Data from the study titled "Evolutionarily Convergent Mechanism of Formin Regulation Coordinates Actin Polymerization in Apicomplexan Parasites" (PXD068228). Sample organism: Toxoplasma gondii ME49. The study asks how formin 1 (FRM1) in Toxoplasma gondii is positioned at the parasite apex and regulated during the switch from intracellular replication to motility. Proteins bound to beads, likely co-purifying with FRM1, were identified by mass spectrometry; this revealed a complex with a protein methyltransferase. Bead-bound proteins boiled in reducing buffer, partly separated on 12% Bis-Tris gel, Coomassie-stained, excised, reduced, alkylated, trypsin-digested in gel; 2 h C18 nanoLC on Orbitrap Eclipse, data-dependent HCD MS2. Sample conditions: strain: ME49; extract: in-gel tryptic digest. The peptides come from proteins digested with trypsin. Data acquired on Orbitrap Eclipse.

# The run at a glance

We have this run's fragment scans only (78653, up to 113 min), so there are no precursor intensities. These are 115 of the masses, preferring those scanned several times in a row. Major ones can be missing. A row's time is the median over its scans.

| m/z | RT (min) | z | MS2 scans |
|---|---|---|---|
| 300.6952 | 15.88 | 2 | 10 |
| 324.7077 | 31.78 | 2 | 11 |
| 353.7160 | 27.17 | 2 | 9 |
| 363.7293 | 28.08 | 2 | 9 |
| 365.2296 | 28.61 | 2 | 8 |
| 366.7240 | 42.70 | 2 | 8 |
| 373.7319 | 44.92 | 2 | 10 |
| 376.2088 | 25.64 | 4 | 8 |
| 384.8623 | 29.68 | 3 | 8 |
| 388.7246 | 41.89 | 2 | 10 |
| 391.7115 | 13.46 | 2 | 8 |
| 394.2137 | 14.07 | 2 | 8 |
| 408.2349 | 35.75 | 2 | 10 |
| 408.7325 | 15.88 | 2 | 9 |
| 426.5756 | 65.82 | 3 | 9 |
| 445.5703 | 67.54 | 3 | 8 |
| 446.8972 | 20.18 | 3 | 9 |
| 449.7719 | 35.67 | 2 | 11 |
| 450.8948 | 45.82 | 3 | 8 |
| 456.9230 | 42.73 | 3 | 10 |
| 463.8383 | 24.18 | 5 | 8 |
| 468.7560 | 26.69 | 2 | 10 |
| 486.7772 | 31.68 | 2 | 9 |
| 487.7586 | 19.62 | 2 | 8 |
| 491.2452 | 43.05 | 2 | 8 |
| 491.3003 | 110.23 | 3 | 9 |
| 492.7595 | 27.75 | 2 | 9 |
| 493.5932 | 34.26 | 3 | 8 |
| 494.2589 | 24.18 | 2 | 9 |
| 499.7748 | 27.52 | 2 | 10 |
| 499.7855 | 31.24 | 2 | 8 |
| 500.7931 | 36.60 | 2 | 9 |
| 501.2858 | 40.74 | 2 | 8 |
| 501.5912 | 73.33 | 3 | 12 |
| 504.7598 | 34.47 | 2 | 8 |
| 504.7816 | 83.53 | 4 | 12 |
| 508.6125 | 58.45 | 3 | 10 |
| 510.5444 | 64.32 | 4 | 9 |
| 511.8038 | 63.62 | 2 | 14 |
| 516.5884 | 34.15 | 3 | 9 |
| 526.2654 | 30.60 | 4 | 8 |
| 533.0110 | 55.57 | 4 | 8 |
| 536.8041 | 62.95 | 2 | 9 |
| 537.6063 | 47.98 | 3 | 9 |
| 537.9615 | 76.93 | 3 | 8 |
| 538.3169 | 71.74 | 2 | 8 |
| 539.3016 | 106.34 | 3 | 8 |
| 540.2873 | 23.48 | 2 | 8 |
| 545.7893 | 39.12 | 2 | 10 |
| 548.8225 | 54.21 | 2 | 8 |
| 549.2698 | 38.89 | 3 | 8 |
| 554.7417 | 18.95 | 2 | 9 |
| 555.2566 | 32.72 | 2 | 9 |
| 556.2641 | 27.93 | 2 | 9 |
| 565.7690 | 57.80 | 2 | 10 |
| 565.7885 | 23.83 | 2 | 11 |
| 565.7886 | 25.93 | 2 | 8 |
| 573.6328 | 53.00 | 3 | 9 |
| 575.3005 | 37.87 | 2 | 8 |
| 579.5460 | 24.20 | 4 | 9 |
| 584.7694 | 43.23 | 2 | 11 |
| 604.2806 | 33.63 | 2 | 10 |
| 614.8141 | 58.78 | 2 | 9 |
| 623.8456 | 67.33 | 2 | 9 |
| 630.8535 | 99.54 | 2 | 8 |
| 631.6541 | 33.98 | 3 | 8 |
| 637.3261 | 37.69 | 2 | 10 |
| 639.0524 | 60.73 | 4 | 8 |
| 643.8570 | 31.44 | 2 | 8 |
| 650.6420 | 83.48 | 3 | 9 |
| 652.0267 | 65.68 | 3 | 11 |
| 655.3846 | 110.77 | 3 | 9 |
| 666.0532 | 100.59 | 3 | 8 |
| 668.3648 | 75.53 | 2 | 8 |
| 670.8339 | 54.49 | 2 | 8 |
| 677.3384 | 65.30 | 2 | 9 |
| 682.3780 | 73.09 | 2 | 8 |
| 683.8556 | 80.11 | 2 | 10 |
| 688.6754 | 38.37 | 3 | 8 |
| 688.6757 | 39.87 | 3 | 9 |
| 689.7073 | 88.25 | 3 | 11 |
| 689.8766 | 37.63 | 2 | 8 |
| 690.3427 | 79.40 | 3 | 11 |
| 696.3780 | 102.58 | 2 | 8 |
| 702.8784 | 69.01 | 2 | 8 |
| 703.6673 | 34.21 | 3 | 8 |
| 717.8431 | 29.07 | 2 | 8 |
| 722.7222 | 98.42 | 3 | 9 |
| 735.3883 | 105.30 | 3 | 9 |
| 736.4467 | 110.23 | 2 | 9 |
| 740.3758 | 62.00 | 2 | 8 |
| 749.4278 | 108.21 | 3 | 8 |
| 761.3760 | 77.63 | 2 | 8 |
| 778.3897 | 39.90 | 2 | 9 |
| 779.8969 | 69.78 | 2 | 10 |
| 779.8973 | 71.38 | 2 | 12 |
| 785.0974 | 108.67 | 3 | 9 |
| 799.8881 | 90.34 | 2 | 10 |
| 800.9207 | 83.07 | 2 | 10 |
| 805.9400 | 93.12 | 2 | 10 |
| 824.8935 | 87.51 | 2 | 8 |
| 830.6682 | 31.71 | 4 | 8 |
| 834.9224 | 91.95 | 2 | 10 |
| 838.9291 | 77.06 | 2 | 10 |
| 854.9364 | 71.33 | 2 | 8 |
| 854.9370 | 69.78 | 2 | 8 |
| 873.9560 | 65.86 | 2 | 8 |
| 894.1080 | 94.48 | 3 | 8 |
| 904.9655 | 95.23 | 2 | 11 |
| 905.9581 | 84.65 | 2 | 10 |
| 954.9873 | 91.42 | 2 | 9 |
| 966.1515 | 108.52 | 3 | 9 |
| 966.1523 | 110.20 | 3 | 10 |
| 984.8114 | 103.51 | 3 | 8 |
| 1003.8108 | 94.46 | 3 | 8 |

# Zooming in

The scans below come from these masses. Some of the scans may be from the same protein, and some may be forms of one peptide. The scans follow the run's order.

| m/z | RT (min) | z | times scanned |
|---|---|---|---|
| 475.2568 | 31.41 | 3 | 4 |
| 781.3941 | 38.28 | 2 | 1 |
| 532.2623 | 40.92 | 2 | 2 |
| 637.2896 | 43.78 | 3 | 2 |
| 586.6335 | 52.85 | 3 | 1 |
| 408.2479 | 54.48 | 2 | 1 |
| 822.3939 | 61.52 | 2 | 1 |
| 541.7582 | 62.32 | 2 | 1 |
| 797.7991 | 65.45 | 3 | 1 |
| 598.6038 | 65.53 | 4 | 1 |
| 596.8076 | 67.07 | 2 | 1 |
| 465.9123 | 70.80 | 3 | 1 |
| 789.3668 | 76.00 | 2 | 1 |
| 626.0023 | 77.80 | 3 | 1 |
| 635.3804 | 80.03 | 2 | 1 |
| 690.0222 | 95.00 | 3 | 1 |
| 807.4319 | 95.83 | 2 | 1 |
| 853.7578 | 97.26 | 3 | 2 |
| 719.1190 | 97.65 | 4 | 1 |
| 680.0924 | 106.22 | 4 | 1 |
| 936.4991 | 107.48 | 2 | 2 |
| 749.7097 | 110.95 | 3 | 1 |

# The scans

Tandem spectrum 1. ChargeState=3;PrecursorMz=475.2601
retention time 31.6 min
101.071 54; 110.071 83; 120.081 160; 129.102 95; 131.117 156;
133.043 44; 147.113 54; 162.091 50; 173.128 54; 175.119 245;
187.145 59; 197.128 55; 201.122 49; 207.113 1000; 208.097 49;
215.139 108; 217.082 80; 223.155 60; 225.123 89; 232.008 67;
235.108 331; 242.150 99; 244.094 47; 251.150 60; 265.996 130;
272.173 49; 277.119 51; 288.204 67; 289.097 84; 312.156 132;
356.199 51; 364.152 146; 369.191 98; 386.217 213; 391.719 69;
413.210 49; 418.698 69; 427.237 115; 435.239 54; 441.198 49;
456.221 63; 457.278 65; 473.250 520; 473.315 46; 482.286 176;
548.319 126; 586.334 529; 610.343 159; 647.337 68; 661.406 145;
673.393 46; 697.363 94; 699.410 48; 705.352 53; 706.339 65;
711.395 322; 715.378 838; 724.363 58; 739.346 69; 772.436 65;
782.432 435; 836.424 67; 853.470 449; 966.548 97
Annotated peaks: 175.119 -> y1, 288.204 -> y2, 482.286 -> y4, 610.343 -> y5, 711.395 -> y6, 356.199 -> y6^2+, 782.432 -> y7, 391.719 -> y7^2+, 853.470 -> y8, 427.237 -> y8^2+, 966.548 -> y9, 242.150 -> b2, 647.337 -> y12-NH3^2+, 225.123 -> b2-NH3, 441.198 -> b4-NH3, 101.071 -> imm(Q), 110.071 -> imm(H)
First choice: LQDTLAATQGHIR (99%)
Protein: Uncharacterized protein (TGME49_208400, S8GUV7)

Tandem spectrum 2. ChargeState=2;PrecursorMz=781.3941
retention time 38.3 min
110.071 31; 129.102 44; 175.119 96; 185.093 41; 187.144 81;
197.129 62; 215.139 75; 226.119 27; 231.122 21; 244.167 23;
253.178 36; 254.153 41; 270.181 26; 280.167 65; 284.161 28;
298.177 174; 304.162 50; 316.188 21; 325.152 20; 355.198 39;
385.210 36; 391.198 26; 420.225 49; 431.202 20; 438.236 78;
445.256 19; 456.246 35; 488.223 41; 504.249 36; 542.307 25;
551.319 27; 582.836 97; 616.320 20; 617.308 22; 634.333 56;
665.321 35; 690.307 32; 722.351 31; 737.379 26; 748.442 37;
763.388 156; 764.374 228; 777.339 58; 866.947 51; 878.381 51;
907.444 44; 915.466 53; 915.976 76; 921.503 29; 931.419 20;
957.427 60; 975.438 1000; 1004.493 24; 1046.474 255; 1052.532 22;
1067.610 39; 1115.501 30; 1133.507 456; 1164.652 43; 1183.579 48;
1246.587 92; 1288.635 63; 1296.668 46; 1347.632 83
Annotated peaks: 175.119 -> y1, 304.162 -> y2, 690.307 -> y6, 777.339 -> y7, 878.381 -> y8, 975.438 -> y9, 488.223 -> y9^2+, 1046.474 -> y10, 1133.507 -> y11, 1246.587 -> y12, 1347.632 -> y13, 215.139 -> b2, 316.188 -> b3, 957.427 -> y9-H2O, 1115.501 -> y11-H2O, 665.321 -> y13-H2O^2+, 197.129 -> b2-H2O, 298.177 -> b3-H2O, 187.144 -> a2
First choice: ITTLSAPTSGEAEER (90%)
Protein: Uncharacterized protein (TGME49_208400, S8GUV7)

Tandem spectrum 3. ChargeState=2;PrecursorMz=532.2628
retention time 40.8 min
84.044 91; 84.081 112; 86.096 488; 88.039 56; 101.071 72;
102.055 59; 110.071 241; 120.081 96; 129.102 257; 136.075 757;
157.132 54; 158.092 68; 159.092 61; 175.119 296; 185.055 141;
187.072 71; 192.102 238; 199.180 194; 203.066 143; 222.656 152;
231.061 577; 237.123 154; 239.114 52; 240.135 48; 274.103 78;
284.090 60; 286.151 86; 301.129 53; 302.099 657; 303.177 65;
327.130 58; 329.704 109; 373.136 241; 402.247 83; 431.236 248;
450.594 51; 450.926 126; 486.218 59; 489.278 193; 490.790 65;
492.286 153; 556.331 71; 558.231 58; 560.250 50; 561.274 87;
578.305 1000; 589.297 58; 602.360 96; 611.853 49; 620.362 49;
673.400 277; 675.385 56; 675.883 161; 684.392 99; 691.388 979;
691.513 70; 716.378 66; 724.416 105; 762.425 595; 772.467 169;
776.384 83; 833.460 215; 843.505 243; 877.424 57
Annotated peaks: 175.119 -> y1, 303.177 -> y2, 431.236 -> y3, 578.305 -> y4, 691.388 -> y5, 762.425 -> y6, 833.460 -> y7, 231.061 -> b2, 302.099 -> b3, 373.136 -> b4, 486.218 -> b5, 158.092 -> y1-NH3, 286.151 -> y2-NH3, 561.274 -> y4-NH3, 284.090 -> b3-H2O, 88.039 -> a1, 203.066 -> a2, 274.103 -> a3, 187.072 -> DA internal, 84.044 -> imm(Q-NH3), 86.096 -> imm(L/I), 101.071 -> imm(Q), 120.081 -> imm(F)
First choice: DDAALFQQR (99%)
Protein: Coatomer subunit beta (Q9U4N3)
Looks chimeric with: YTGEYHAVAISGAVR (3+, m/z 531.94): 402.247 -> y4, 489.278 -> y5, 602.360 -> y6, 673.400 -> y7, 772.467 -> y8, 843.505 -> y9

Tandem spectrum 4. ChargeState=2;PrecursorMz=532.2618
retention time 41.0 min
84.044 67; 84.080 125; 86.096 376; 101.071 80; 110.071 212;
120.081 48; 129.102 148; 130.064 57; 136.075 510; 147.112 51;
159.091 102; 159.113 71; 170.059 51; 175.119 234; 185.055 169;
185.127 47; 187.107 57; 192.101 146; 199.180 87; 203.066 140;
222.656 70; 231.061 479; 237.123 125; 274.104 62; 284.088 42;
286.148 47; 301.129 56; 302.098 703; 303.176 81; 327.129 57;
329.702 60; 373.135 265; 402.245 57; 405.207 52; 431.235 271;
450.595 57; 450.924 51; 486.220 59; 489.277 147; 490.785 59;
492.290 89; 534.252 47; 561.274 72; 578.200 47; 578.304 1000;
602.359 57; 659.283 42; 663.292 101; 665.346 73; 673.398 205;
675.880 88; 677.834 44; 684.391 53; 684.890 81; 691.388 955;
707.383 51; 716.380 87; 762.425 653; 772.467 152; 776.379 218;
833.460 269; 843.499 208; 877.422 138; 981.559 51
Same precursor as scan 3 and at about the same time. Recurring here: that scan's b5, y1, y2, y3, y4, y5, y6 and y7.
Annotated peaks: 175.119 -> y1, 303.176 -> y2, 431.235 -> y3, 578.304 -> y4, 691.388 -> y5, 762.425 -> y6, 833.460 -> y7, 231.061 -> b2, 302.098 -> b3, 373.135 -> b4, 486.220 -> b5, 286.148 -> y2-NH3, 561.274 -> y4-NH3, 284.088 -> b3-H2O, 203.066 -> a2, 274.104 -> a3, 185.127 -> AL internal, 84.044 -> imm(Q-NH3), 86.096 -> imm(L/I), 101.071 -> imm(Q), 120.081 -> imm(F)
First choice: DDAALFQQR (99%)
Protein: Coatomer subunit beta (Q9U4N3)
Looks chimeric with: YTGEYHAVAISGAVR (3+, m/z 531.94): 402.245 -> y4, 489.277 -> y5, 602.359 -> y6, 673.398 -> y7, 772.467 -> y8, 843.499 -> y9

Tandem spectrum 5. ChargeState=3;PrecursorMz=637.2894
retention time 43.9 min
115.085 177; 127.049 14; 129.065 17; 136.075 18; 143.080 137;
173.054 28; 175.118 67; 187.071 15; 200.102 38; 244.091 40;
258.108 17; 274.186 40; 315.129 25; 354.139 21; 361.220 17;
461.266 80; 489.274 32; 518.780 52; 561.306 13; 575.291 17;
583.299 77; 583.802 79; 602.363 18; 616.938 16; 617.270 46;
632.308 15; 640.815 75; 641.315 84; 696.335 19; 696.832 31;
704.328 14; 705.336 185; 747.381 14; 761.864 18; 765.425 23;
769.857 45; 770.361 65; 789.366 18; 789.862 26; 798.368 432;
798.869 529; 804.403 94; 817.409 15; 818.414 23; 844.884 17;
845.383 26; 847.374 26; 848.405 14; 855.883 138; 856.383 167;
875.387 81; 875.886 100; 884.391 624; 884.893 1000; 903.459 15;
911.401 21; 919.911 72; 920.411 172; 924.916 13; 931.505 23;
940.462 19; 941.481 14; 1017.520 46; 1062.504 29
Annotated peaks: 175.118 -> y1, 274.186 -> y2, 361.220 -> y3, 489.274 -> y4, 602.363 -> y5, 765.425 -> y6, 461.266 -> y7^2+, 518.780 -> y8^2+, 583.299 -> y9^2+, 640.815 -> y10^2+, 705.336 -> y11^2+, 769.857 -> y12^2+, 798.368 -> y13^2+, 855.883 -> y14^2+, 884.391 -> y15^2+, 919.911 -> y16^2+, 143.080 -> b2, 200.102 -> b3, 315.129 -> b4, 632.308 -> y10-NH3^2+, 696.335 -> y11-H2O^2+, 789.366 -> y13-H2O^2+, 789.862 -> y13-NH3^2+, 847.374 -> y14-NH3^2+, 875.387 -> y15-H2O^2+, 875.886 -> y15-NH3^2+, 911.401 -> y16-NH3^2+, 354.139 -> b5-H2O, 115.085 -> a2, 129.065 -> AG internal, 173.054 -> GD internal, 187.071 -> GE internal, 244.091 -> AGD internal, 136.075 -> imm(Y), 583.802 -> y9^2+ iso1, 641.315 -> y10^2+ iso1, 696.832 -> y11-H2O^2+ iso1, 770.361 -> y12^2+ iso1, 798.869 -> y13^2+ iso1, 856.383 -> y14^2+ iso1, 884.893 -> y15^2+ iso1
First choice: AAGDGEEDEDRYLQSVR (99%)
Protein: Coatomer subunit beta (Q9U4N3)

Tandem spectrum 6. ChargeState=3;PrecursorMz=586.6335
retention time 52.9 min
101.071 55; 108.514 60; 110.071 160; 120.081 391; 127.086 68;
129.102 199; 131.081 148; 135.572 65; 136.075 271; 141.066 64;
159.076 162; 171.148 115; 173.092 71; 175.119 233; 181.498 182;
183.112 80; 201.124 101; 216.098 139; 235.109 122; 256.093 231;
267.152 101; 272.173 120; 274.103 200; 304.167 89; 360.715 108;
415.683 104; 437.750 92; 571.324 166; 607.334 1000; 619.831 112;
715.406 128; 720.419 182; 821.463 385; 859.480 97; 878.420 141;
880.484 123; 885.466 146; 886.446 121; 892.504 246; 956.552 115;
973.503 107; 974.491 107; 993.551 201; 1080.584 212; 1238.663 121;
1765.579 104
Annotated peaks: 175.119 -> y1, 272.173 -> y2, 607.334 -> y5, 304.167 -> y5^2+, 720.419 -> y6, 360.715 -> y6^2+, 821.463 -> y7, 892.504 -> y8, 993.551 -> y9, 1080.584 -> y10, 1238.663 -> y12, 619.831 -> y12^2+, 159.076 -> b2, 274.103 -> b3, 437.750 -> y8-H2O^2+, 141.066 -> b2-H2O, 256.093 -> b3-H2O, 131.081 -> a2, 173.092 -> TA internal, 110.071 -> imm(H), 120.081 -> imm(F)
First choice: ASDFVSASTATLPTHPR (99%)
Protein: Uncharacterized protein (TGME49_208400, S8GUV7)

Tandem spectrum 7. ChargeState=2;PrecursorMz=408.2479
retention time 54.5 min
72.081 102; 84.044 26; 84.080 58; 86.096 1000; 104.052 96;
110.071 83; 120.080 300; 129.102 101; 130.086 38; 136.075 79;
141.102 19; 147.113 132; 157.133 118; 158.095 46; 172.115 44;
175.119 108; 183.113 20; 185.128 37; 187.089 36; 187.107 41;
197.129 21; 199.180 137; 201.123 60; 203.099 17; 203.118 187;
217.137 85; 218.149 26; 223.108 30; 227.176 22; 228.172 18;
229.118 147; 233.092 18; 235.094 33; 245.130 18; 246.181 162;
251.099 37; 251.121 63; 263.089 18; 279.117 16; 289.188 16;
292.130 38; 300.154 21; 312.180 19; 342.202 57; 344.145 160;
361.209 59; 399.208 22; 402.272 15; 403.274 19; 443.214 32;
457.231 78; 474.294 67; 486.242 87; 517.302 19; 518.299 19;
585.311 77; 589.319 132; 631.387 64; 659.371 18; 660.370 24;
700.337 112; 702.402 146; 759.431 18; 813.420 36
Annotated peaks: 147.113 -> y1, 246.181 -> y2, 361.209 -> y3, 474.294 -> y4, 589.319 -> y5, 702.402 -> y6, 227.176 -> b2, 342.202 -> b3, 129.102 -> y1-H2O, 130.086 -> y1-NH3, 228.172 -> y2-H2O, 199.180 -> a2, 201.123 -> LD-CO internal, 229.118 -> LD internal, 344.145 -> DLD internal, 443.214 -> DLDV internal, 457.231 -> LDLD internal, 72.081 -> imm(V), 84.080 -> imm(K-NH3), 86.096 -> imm(L/I)
First choice: ILDLDVK (95%)
Protein: Uncharacterized protein (TGME49_208400, S8GUV7)
Looks chimeric with: FMMLDVSSHR (3+, m/z 408.20): 175.119 -> y1, 279.117 -> b2, 312.180 -> y2, 399.208 -> y3, 486.242 -> y4, 585.311 -> y5, 700.337 -> y6, 813.420 -> y7

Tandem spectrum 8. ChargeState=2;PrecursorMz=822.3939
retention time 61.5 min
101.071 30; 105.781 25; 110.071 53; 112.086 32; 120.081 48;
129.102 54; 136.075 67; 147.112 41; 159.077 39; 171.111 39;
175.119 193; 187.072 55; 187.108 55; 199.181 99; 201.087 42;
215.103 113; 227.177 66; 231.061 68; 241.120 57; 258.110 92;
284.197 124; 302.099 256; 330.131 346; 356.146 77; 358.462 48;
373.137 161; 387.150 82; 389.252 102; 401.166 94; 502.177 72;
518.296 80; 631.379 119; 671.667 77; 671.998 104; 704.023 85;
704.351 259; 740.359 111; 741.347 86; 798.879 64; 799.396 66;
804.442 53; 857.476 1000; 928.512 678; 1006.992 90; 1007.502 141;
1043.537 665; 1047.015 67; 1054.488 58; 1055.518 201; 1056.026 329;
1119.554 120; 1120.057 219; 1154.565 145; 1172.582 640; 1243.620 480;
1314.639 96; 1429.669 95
Annotated peaks: 175.119 -> y1, 389.252 -> y3, 518.296 -> y4, 631.379 -> y5, 857.476 -> y7, 928.512 -> y8, 1043.537 -> y9, 1172.582 -> y10, 1243.620 -> y11, 215.103 -> b2, 330.131 -> b3, 401.166 -> b4, 1154.565 -> y10-H2O, 187.108 -> a2, 159.077 -> DA-CO internal, 187.072 -> DA internal, 201.087 -> AE internal, 231.061 -> DD internal, 258.110 -> DAA internal, 302.099 -> DDA internal, 373.137 -> DDAA internal, 387.150 -> DAAE internal, 112.086 -> imm(R-NH3)
First choice: VDDAAEDAPEIETLR (99%)
Protein: Uncharacterized protein (TGME49_208400, S8GUV7)

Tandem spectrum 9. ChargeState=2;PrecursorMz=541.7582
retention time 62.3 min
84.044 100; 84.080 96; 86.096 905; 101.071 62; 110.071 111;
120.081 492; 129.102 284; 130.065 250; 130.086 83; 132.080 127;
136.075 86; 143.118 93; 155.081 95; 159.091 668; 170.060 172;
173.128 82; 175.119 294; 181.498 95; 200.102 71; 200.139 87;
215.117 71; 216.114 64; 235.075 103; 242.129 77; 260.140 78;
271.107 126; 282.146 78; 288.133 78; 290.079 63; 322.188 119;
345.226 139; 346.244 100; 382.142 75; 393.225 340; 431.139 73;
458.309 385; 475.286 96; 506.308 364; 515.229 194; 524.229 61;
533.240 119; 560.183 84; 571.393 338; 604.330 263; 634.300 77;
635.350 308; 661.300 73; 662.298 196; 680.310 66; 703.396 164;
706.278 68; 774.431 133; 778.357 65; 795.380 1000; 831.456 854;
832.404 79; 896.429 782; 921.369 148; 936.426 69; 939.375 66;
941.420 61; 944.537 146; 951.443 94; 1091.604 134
Annotated peaks: 175.119 -> y1, 322.188 -> y2, 393.225 -> y3, 506.308 -> y4, 635.350 -> y5, 795.380 -> y6, 896.429 -> y7, 288.133 -> b2, 778.357 -> y6-NH3, 260.140 -> a2, 533.240 -> parent-NH3^2+, 290.079 -> C[+57.0215]E internal, 84.044 -> imm(E-H2O), 86.096 -> imm(L/I), 120.081 -> imm(F), 159.091 -> imm(W)
First choice: WTC[+57.0215]ELAFR (99%)
Protein: Coatomer subunit beta (Q9U4N3)

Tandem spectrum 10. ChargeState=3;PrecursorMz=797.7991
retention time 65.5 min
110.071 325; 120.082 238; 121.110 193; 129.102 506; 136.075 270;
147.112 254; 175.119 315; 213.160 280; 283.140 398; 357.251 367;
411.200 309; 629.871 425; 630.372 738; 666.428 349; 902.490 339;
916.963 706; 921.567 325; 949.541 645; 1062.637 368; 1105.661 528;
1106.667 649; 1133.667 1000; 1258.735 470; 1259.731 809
Annotated peaks: 147.112 -> y1, 357.251 -> y3, 1258.735 -> y12, 629.871 -> y12^2+, 213.160 -> b2, 949.541 -> b9, 1062.637 -> b10, 1133.667 -> b11, 129.102 -> y1-H2O, 283.140 -> PGQ internal, 411.200 -> PGQQ internal, 110.071 -> imm(H)
First choice: LVERPAPVSLAPGQQAVLHAPIK (90%)
Protein: Coatomer subunit beta (Q9U4N3)

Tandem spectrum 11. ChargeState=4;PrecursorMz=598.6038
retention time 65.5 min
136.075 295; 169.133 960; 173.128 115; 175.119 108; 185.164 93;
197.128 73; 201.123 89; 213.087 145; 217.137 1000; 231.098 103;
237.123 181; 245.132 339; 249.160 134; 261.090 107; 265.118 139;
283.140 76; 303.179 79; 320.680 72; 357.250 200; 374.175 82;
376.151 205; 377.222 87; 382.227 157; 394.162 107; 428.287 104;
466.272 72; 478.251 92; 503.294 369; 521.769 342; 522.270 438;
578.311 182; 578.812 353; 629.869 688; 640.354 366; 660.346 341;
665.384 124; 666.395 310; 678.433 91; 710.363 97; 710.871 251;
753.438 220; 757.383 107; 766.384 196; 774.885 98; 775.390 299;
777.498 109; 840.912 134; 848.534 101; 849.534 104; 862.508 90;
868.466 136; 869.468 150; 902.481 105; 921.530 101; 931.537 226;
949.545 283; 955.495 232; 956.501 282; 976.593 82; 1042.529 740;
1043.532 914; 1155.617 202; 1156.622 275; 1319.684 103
The same neutral mass as scan 10, at another charge and at about the same time. Shared peaks include that scan's b9, y3 and y12^2+.
Annotated peaks: 357.250 -> y3, 428.287 -> y4, 678.433 -> y6, 777.498 -> y7, 848.534 -> y8, 976.593 -> y9, 629.869 -> y12^2+, 665.384 -> y13^2+, 666.395 -> b6, 382.227 -> b7^2+, 862.508 -> b8, 949.545 -> b9, 931.537 -> b9-H2O, 466.272 -> b9-H2O^2+, 185.164 -> a2, 849.534 -> y8 iso1
First choice: LVERPAPVSLAPGQQAVLHAPIK (99%)
Protein: Coatomer subunit beta (Q9U4N3)
Looks chimeric with: LMETYISSDIHSIQR (3+, m/z 598.30): 175.119 -> y1, 245.132 -> b2, 303.179 -> y2, 374.175 -> b3, 503.294 -> y4, 640.354 -> y5, 753.438 -> y6, 868.466 -> y7, 955.495 -> y8, 1042.529 -> y9, 1155.617 -> y10

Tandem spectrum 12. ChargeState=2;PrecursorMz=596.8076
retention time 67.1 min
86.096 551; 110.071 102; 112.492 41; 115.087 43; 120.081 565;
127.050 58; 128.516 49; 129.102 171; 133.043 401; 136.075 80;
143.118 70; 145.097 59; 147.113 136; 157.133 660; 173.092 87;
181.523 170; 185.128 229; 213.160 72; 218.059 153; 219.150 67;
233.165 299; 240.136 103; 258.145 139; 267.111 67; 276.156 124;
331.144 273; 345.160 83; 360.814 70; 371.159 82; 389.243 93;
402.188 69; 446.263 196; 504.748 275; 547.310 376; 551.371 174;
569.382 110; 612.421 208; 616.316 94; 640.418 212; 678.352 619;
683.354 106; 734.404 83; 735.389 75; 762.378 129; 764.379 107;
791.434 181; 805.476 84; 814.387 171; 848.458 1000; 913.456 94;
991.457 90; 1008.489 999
Annotated peaks: 147.113 -> y1, 276.156 -> y2, 389.243 -> y3, 446.263 -> y4, 547.310 -> y5, 678.352 -> y6, 791.434 -> y7, 848.458 -> y8, 1008.489 -> y9, 504.748 -> y9^2+, 185.128 -> b2, 345.160 -> b3, 129.102 -> y1-H2O, 258.145 -> y2-H2O, 991.457 -> y9-NH3, 157.133 -> a2, 218.059 -> C[+57.0215]G internal, 331.144 -> LC[+57.0215]G internal, 86.096 -> imm(L/I), 133.043 -> imm(C(cam))
First choice: ALC[+57.0215]GLMTGLEK (99%)
Protein: Coatomer subunit beta (Q9U4N3)

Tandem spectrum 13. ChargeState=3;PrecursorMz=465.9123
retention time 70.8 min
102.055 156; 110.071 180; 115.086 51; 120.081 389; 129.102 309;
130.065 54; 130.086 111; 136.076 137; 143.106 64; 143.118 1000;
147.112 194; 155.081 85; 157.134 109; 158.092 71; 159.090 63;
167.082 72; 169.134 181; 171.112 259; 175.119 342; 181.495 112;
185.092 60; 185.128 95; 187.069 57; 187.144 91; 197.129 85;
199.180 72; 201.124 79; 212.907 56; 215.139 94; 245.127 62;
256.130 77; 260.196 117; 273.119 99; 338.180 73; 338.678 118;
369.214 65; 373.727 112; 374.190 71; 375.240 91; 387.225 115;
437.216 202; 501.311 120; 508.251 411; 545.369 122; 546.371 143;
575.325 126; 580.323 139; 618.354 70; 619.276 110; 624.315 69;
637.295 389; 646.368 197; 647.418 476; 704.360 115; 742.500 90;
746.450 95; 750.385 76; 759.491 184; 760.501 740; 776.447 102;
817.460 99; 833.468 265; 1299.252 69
Annotated peaks: 175.119 -> y1, 437.216 -> y3, 508.251 -> y4, 637.295 -> y5, 750.385 -> y6, 375.240 -> b3, 575.325 -> b5, 646.368 -> b6, 158.092 -> y1-NH3, 273.119 -> y2-NH3, 619.276 -> y5-H2O, 102.055 -> imm(E), 120.081 -> imm(F)
First choice: KFVEAALEAFDR (99%)
Protein: Uncharacterized protein (TGME49_208400, S8GUV7)

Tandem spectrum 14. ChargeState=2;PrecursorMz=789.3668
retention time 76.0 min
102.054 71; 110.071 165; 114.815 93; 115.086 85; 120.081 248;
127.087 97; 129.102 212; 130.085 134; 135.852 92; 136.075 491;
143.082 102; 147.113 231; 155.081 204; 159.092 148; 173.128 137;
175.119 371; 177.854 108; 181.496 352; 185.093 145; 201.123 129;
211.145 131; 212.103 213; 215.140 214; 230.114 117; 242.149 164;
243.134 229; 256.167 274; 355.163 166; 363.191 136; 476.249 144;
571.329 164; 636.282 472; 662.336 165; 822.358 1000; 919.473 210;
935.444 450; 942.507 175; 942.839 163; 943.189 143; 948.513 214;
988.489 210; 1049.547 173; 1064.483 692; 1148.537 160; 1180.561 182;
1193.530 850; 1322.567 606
Annotated peaks: 175.119 -> y1, 476.249 -> y4, 636.282 -> y5, 822.358 -> y6, 935.444 -> y7, 1064.483 -> y8, 1193.530 -> y9, 1322.567 -> y10, 143.082 -> b2, 256.167 -> b3, 115.086 -> a2, 215.140 -> LE-CO internal, 243.134 -> LE internal, 102.054 -> imm(E), 159.092 -> imm(W)
First choice: AALEEELWC[+57.0215]TAER (99%)
Protein: Uncharacterized protein (TGME49_208400, S8GUV7)

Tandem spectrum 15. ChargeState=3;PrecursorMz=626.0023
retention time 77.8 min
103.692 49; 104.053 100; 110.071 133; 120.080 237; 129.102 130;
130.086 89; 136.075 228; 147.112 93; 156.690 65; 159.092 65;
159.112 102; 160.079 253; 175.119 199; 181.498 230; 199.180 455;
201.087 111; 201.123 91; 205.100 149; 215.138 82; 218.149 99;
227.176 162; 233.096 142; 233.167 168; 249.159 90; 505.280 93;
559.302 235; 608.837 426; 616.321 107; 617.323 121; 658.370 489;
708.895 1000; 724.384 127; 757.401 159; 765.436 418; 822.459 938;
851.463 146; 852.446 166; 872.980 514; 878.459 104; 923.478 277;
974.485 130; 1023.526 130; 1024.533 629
Annotated peaks: 175.119 -> y1, 757.401 -> y7, 559.302 -> y10^2+, 658.370 -> y12^2+, 708.895 -> y13^2+, 765.436 -> y14^2+, 822.459 -> y15^2+, 872.980 -> y16^2+, 233.096 -> b2, 608.837 -> b11^2+, 205.100 -> a2, 201.123 -> TV internal, 215.138 -> LT internal, 104.053 -> imm(M), 120.080 -> imm(F)
First choice: MTNLTVVGFRPPASVMR (99%)
Protein: Coatomer subunit beta (Q9U4N3)

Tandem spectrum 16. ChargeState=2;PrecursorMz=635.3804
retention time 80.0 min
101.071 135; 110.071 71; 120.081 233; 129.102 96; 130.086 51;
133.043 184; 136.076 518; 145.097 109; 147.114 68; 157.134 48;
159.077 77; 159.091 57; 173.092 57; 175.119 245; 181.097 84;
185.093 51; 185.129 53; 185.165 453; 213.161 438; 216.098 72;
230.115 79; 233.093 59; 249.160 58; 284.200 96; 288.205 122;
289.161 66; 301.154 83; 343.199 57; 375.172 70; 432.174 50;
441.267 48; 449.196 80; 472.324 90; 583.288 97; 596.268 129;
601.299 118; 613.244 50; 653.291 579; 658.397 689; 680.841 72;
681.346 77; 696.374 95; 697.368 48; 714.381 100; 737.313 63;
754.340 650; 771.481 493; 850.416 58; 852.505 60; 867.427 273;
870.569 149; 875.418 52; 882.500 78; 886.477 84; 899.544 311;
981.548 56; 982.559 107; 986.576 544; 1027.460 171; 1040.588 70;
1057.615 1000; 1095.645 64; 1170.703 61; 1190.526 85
Annotated peaks: 175.119 -> y1, 288.205 -> y2, 472.324 -> y4, 658.397 -> y6, 771.481 -> y7, 899.544 -> y8, 986.576 -> y9, 1057.615 -> y10, 1170.703 -> y11, 213.161 -> b2, 284.200 -> b3, 982.559 -> b10, 1095.645 -> b11, 882.500 -> y8-NH3, 441.267 -> y8-H2O^2+, 1040.588 -> y10-NH3, 185.165 -> a2, 157.134 -> LA-CO internal, 159.077 -> AS internal, 185.129 -> LA internal, 216.098 -> SQ internal, 101.071 -> imm(Q)
First choice: VLASQLGEALLR (99%)
Protein: Uncharacterized protein (TGME49_208400, S8GUV7)
Looks chimeric with: TAQASAALYC[+57.0215]LTGFC[+57.0215]NR (3+, m/z 635.30): 301.154 -> b3, 449.196 -> y3, 596.268 -> y4, 601.299 -> b7, 653.291 -> y5, 714.381 -> b8, 754.340 -> y6, 867.427 -> y7, 1027.460 -> y8, 1190.526 -> y9

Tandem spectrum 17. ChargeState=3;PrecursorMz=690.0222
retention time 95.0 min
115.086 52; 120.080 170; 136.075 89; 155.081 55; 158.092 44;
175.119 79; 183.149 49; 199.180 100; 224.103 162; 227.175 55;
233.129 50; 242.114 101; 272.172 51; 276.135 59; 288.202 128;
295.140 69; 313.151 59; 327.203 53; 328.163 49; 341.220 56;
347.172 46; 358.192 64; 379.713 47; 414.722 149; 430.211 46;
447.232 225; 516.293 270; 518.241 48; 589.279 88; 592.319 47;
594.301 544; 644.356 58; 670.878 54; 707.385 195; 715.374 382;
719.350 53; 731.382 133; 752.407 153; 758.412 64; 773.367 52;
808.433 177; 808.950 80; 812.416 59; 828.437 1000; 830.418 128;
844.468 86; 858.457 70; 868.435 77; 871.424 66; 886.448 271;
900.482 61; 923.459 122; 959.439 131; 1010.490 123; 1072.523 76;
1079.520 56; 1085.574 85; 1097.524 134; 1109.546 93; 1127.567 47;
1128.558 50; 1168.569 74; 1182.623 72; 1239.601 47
Annotated peaks: 175.119 -> y1, 447.232 -> y4, 594.301 -> y5, 707.385 -> y6, 808.433 -> y7, 923.459 -> y8, 1010.490 -> y9, 1097.524 -> y10, 1168.569 -> y11, 1239.601 -> y12, 227.175 -> b2, 341.220 -> b3, 758.412 -> b7, 158.092 -> y1-NH3, 430.211 -> y4-NH3, 1079.520 -> y10-H2O, 1128.558 -> b12-NH3, 199.180 -> a2, 347.172 -> AFQ internal, 120.080 -> imm(F)
First choice: LLNAFQAAAASSDTLFSNAR (99%)
Protein: Uncharacterized protein (TGME49_208400, S8GUV7)
Looks chimeric with: AAGGALM[+15.9949]FPYLEDPNTDIR (3+, m/z 689.67): 288.202 -> y2, 328.163 -> b5, 715.374 -> y6, 959.439 -> y8, 1072.523 -> y9

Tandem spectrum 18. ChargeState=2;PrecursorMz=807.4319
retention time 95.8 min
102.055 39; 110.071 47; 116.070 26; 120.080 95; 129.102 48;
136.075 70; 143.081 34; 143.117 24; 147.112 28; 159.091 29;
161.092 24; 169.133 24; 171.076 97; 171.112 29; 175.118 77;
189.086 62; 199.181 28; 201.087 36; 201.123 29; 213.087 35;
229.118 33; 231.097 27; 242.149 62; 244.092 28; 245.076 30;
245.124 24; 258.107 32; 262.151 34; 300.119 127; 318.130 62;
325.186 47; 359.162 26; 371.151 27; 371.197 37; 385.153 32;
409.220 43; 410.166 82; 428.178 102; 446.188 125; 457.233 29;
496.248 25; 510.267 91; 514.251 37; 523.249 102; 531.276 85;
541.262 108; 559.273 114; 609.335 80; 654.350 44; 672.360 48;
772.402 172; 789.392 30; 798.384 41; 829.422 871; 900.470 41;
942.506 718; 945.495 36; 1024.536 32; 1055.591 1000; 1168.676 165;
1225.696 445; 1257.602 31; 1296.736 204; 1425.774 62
Annotated peaks: 175.118 -> y1, 262.151 -> y2, 409.220 -> y3, 510.267 -> y4, 609.335 -> y5, 772.402 -> y6, 829.422 -> y7, 942.506 -> y8, 1055.591 -> y9, 1168.676 -> y10, 1225.696 -> y11, 1296.736 -> y12, 1425.774 -> y13, 189.086 -> b2, 318.130 -> b3, 446.188 -> b5, 559.273 -> b6, 672.360 -> b7, 245.124 -> y2-NH3, 171.076 -> b2-H2O, 300.119 -> b3-H2O, 428.178 -> b5-H2O, 541.262 -> b6-H2O, 654.350 -> b7-H2O, 161.092 -> a2, 531.276 -> a6, 143.117 -> GI-CO internal, 171.112 -> GI internal, 201.087 -> EA internal, 201.123 -> VT internal, 213.087 -> TE-H2O internal, 231.097 -> TE internal, 242.149 -> AGI internal, 258.107 -> EAG internal, 102.055 -> imm(E), 120.080 -> imm(F), 136.075 -> imm(Y)
First choice: STEAGIILGYVTFSR (99%)
Protein: Coatomer subunit beta (Q9U4N3)

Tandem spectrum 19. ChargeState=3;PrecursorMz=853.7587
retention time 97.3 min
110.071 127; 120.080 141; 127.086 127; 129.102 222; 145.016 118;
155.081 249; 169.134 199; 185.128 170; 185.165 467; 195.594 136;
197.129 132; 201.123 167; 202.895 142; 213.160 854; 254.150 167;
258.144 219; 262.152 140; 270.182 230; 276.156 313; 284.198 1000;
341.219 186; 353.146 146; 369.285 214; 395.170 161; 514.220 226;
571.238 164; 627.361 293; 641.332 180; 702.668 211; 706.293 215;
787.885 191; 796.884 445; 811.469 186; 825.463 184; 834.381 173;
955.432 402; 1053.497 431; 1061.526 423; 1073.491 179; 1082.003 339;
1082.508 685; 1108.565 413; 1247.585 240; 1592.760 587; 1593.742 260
Annotated peaks: 276.156 -> y2, 706.293 -> y6, 834.381 -> y7, 1061.526 -> y9, 1247.585 -> y10, 1592.760 -> y13, 796.884 -> y13^2+, 955.432 -> y16^2+, 1053.497 -> y18^2+, 1082.003 -> y19^2+, 213.160 -> b2, 284.198 -> b3, 129.102 -> y1-H2O, 258.144 -> y2-H2O, 787.885 -> y13-H2O^2+, 1073.491 -> y19-NH3^2+, 185.165 -> a2, 127.086 -> GP-CO internal, 155.081 -> GP internal, 169.134 -> PV-CO internal, 185.128 -> LA internal, 197.129 -> PV internal, 254.150 -> GPV internal, 514.220 -> PVSDD internal, 120.080 -> imm(F), 1082.508 -> y19^2+ iso1
First choice: VLALGPVSDDPFTWNLKDAEDEK (99%)
Protein: Coatomer subunit beta (Q9U4N3)

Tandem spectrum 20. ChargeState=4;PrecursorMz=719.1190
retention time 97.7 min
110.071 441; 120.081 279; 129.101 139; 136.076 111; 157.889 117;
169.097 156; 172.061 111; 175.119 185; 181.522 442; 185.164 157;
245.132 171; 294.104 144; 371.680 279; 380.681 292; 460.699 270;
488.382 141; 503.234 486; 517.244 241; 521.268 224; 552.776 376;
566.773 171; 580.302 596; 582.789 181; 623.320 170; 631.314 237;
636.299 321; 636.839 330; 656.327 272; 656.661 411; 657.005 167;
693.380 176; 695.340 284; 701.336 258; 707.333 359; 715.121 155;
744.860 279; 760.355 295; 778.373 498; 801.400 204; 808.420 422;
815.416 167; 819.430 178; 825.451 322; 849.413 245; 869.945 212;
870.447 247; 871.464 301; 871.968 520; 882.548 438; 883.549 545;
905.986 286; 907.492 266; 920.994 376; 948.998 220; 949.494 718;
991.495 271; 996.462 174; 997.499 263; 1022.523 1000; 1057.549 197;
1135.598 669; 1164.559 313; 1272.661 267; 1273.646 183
Annotated peaks: 175.119 -> y1, 580.302 -> y4, 695.340 -> y5, 808.420 -> y6, 907.492 -> y7, 1022.523 -> y8, 1135.598 -> y9, 1272.661 -> y10, 636.839 -> y10^2+, 693.380 -> y11^2+, 871.464 -> y14^2+, 920.994 -> y15^2+, 1057.549 -> y17^2+, 631.314 -> b6, 760.355 -> b7, 380.681 -> b7^2+, 460.699 -> b8^2+, 517.244 -> b9^2+, 566.773 -> b10^2+, 623.320 -> b11^2+, 744.860 -> b13^2+, 801.400 -> b14^2+, 869.945 -> b15^2+, 656.327 -> b17^3+, 371.680 -> b7-H2O^2+, 110.071 -> imm(H), 136.076 -> imm(Y), 656.661 -> b17^3+ iso1, 870.447 -> b15^2+ iso1, 871.968 -> y14^2+ iso1
First choice: RGSSDKEC[+57.0215]LVLNELHIDVLDYIER (99%)
Protein: Coatomer subunit beta (Q9U4N3)
Looks chimeric with: SSQAM[+15.9949]LPFLPAFAAADSASTR (3+, m/z 719.02): 521.268 -> y5, 636.299 -> y6, 707.333 -> y7, 778.373 -> y8, 991.495 -> b9, 1164.559 -> y12

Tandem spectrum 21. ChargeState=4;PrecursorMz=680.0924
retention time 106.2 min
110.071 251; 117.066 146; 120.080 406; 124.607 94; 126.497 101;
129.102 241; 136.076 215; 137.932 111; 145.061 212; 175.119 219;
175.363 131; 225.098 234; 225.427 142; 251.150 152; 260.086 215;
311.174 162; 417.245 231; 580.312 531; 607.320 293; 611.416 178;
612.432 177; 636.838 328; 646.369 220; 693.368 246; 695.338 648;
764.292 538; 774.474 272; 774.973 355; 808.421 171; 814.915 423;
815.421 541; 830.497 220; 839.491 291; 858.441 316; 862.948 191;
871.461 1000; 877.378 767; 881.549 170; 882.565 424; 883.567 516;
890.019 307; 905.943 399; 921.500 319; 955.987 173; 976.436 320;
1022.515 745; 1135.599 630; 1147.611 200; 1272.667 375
Compared with scan 20, this peptide measures about 156.11 Da lighter. Recurring here: that scan's y5, y6, y8, y9, y10, y10^2+, y11^2+ and y14^2+.
Annotated peaks: 175.119 -> y1, 417.245 -> y3, 580.312 -> y4, 695.338 -> y5, 808.421 -> y6, 1022.515 -> y8, 1135.599 -> y9, 1272.667 -> y10, 636.838 -> y10^2+, 693.368 -> y11^2+, 814.915 -> y13^2+, 871.461 -> y14^2+, 858.441 -> y21^3+, 145.061 -> b2, 764.292 -> b7, 877.378 -> b8, 976.436 -> b9, 905.943 -> b16^2+, 862.948 -> y14-NH3^2+, 117.066 -> a2, 251.150 -> LH internal, 110.071 -> imm(H), 136.076 -> imm(Y), 815.421 -> y13^2+ iso1
First choice: GSSDKEC[+57.0215]LVLNELHIDVLDYIER (99%)
Protein: Coatomer subunit beta (Q9U4N3)

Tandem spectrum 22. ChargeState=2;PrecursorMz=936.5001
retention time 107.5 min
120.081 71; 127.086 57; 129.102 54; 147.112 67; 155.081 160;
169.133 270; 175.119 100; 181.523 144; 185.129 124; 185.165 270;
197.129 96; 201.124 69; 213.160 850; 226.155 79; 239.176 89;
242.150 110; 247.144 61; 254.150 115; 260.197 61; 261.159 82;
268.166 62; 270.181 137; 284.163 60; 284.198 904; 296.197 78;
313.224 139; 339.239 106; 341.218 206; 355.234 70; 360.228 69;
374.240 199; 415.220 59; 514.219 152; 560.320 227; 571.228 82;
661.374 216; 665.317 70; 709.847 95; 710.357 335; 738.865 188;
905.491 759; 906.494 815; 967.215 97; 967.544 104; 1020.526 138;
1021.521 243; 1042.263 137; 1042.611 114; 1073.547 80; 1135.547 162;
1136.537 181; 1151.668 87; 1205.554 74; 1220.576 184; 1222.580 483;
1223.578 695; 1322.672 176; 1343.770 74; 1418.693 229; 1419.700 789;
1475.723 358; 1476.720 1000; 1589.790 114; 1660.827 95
Compared with scan 19, this peptide measures about 687.27 Da lighter. Recurring here: that scan's b2 and b3. Moved by the same mass, divided by the ion's charge: that scan's y7 to 147.112 (y1 here), y10 to 560.320 (y4 here), y13 to 905.491 (y7 here), y18^2+ to 709.847 (y12^2+ here).
Annotated peaks: 147.112 -> y1, 260.197 -> y2, 374.240 -> y3, 560.320 -> y4, 661.374 -> y5, 905.491 -> y7, 1020.526 -> y8, 1135.547 -> y9, 1222.580 -> y10, 1418.693 -> y12, 709.847 -> y12^2+, 1475.723 -> y13, 213.160 -> b2, 284.198 -> b3, 129.102 -> y1-H2O, 1205.554 -> y10-NH3, 185.165 -> a2, 242.150 -> ALG internal, 254.150 -> GPV internal, 268.166 -> LGP internal, 284.163 -> PVS internal, 355.234 -> LALG internal, 514.219 -> PVSDD internal, 120.081 -> imm(F), 906.494 -> y7 iso1, 1223.578 -> y10 iso1
First choice: VLALGPVSDDPFTWNLK (99%)
Protein: Coatomer subunit beta (Q9U4N3)

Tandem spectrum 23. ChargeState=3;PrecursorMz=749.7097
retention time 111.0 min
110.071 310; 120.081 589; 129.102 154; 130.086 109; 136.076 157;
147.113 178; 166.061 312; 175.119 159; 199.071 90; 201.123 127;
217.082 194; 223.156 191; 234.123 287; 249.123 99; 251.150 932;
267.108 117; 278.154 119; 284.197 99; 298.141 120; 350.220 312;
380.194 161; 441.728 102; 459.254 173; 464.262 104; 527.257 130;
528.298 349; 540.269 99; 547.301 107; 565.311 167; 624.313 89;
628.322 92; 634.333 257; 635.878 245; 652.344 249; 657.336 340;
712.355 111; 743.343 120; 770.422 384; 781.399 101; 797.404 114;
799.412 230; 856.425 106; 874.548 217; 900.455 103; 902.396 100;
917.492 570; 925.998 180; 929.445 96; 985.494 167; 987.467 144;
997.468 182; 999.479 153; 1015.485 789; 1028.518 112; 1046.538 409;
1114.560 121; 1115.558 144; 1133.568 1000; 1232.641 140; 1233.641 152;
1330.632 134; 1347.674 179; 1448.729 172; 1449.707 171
Annotated peaks: 147.113 -> y1, 278.154 -> y2, 528.298 -> y4, 657.336 -> y5, 770.422 -> y6, 917.492 -> y7, 459.254 -> y7^2+, 1046.538 -> y8, 1133.568 -> y9, 1232.641 -> y10, 1347.674 -> y11, 1448.729 -> y12, 251.150 -> b2, 350.220 -> b3, 464.262 -> b4, 565.311 -> b5, 652.344 -> b6, 799.412 -> b7, 900.455 -> b8, 1015.485 -> b9, 1114.560 -> b10, 1330.632 -> b12, 985.494 -> b17^2+, 129.102 -> y1-H2O, 130.086 -> y1-NH3, 1028.518 -> y8-H2O, 1115.558 -> y9-H2O, 547.301 -> b5-H2O, 634.333 -> b6-H2O, 781.399 -> b7-H2O, 441.728 -> b8-H2O^2+, 997.468 -> b9-H2O, 223.156 -> a2, 199.071 -> TD-H2O internal, 217.082 -> TD internal, 249.123 -> FT internal, 267.108 -> EH internal, 380.194 -> LEH internal, 110.071 -> imm(H), 120.081 -> imm(F), 1233.641 -> y10 iso1
First choice: IHVNTSFTDVSEFLEHLMK (99%)
Protein: Coatomer subunit beta (Q9U4N3)

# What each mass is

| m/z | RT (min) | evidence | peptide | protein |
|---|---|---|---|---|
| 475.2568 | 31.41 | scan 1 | LQDTLAATQGHIR | Uncharacterized protein (S8GUV7) |
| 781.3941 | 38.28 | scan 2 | ITTLSAPTSGEAEER | Uncharacterized protein (S8GUV7) |
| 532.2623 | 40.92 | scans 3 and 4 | DDAALFQQR | Coatomer subunit beta (Q9U4N3) |
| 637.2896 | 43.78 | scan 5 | AAGDGEEDEDRYLQSVR | Coatomer subunit beta (Q9U4N3) |
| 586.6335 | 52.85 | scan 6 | ASDFVSASTATLPTHPR | Uncharacterized protein (S8GUV7) |
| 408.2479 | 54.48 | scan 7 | ILDLDVK | Uncharacterized protein (S8GUV7) |
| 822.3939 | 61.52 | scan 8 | VDDAAEDAPEIETLR | Uncharacterized protein (S8GUV7) |
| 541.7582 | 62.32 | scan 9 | WTC[+57.0215]ELAFR | Coatomer subunit beta (Q9U4N3) |
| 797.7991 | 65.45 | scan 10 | LVERPAPVSLAPGQQAVLHAPIK | Coatomer subunit beta (Q9U4N3) |
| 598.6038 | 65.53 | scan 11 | LVERPAPVSLAPGQQAVLHAPIK | Coatomer subunit beta (Q9U4N3) |
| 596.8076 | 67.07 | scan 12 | ALC[+57.0215]GLMTGLEK | Coatomer subunit beta (Q9U4N3) |
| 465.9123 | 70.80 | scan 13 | KFVEAALEAFDR | Uncharacterized protein (S8GUV7) |
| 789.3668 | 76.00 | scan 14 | AALEEELWC[+57.0215]TAER | Uncharacterized protein (S8GUV7) |
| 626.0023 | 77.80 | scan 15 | MTNLTVVGFRPPASVMR | Coatomer subunit beta (Q9U4N3) |
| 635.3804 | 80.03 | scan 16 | VLASQLGEALLR | Uncharacterized protein (S8GUV7) |
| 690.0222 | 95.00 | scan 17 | LLNAFQAAAASSDTLFSNAR | Uncharacterized protein (S8GUV7) |
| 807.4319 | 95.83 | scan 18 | STEAGIILGYVTFSR | Coatomer subunit beta (Q9U4N3) |
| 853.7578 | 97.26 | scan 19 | VLALGPVSDDPFTWNLKDAEDEK | Coatomer subunit beta (Q9U4N3) |
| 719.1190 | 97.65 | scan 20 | RGSSDKEC[+57.0215]LVLNELHIDVLDYIER | Coatomer subunit beta (Q9U4N3) |
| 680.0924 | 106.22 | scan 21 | GSSDKEC[+57.0215]LVLNELHIDVLDYIER | Coatomer subunit beta (Q9U4N3) |
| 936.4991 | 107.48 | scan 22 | VLALGPVSDDPFTWNLK | Coatomer subunit beta (Q9U4N3) |
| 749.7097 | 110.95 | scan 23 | IHVNTSFTDVSEFLEHLMK | Coatomer subunit beta (Q9U4N3) |

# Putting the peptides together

- Scans 1, 2, 6, 7, 8, 13, 14, 16 and 17: 9 peptides of Uncharacterized protein (TGME49_208400, S8GUV7). These scans cover residues 262-276, 775-786, 812-823, 863-877, 952-964, 1037-1043, 1079-1098, 1127-1139 and 1631-1647 of its 2067 residues.
- Scans 3, 4, 5, 9, 10, 11, 12, 15, 18, 19, 20, 21, 22 and 23: 12 peptides of Coatomer subunit beta (Q9U4N3). These scans cover residues 677-687, 706-728, 814-822, 878-900, 903-941, 943-950, 962-997 and 1014-1030 of its 1103 residues.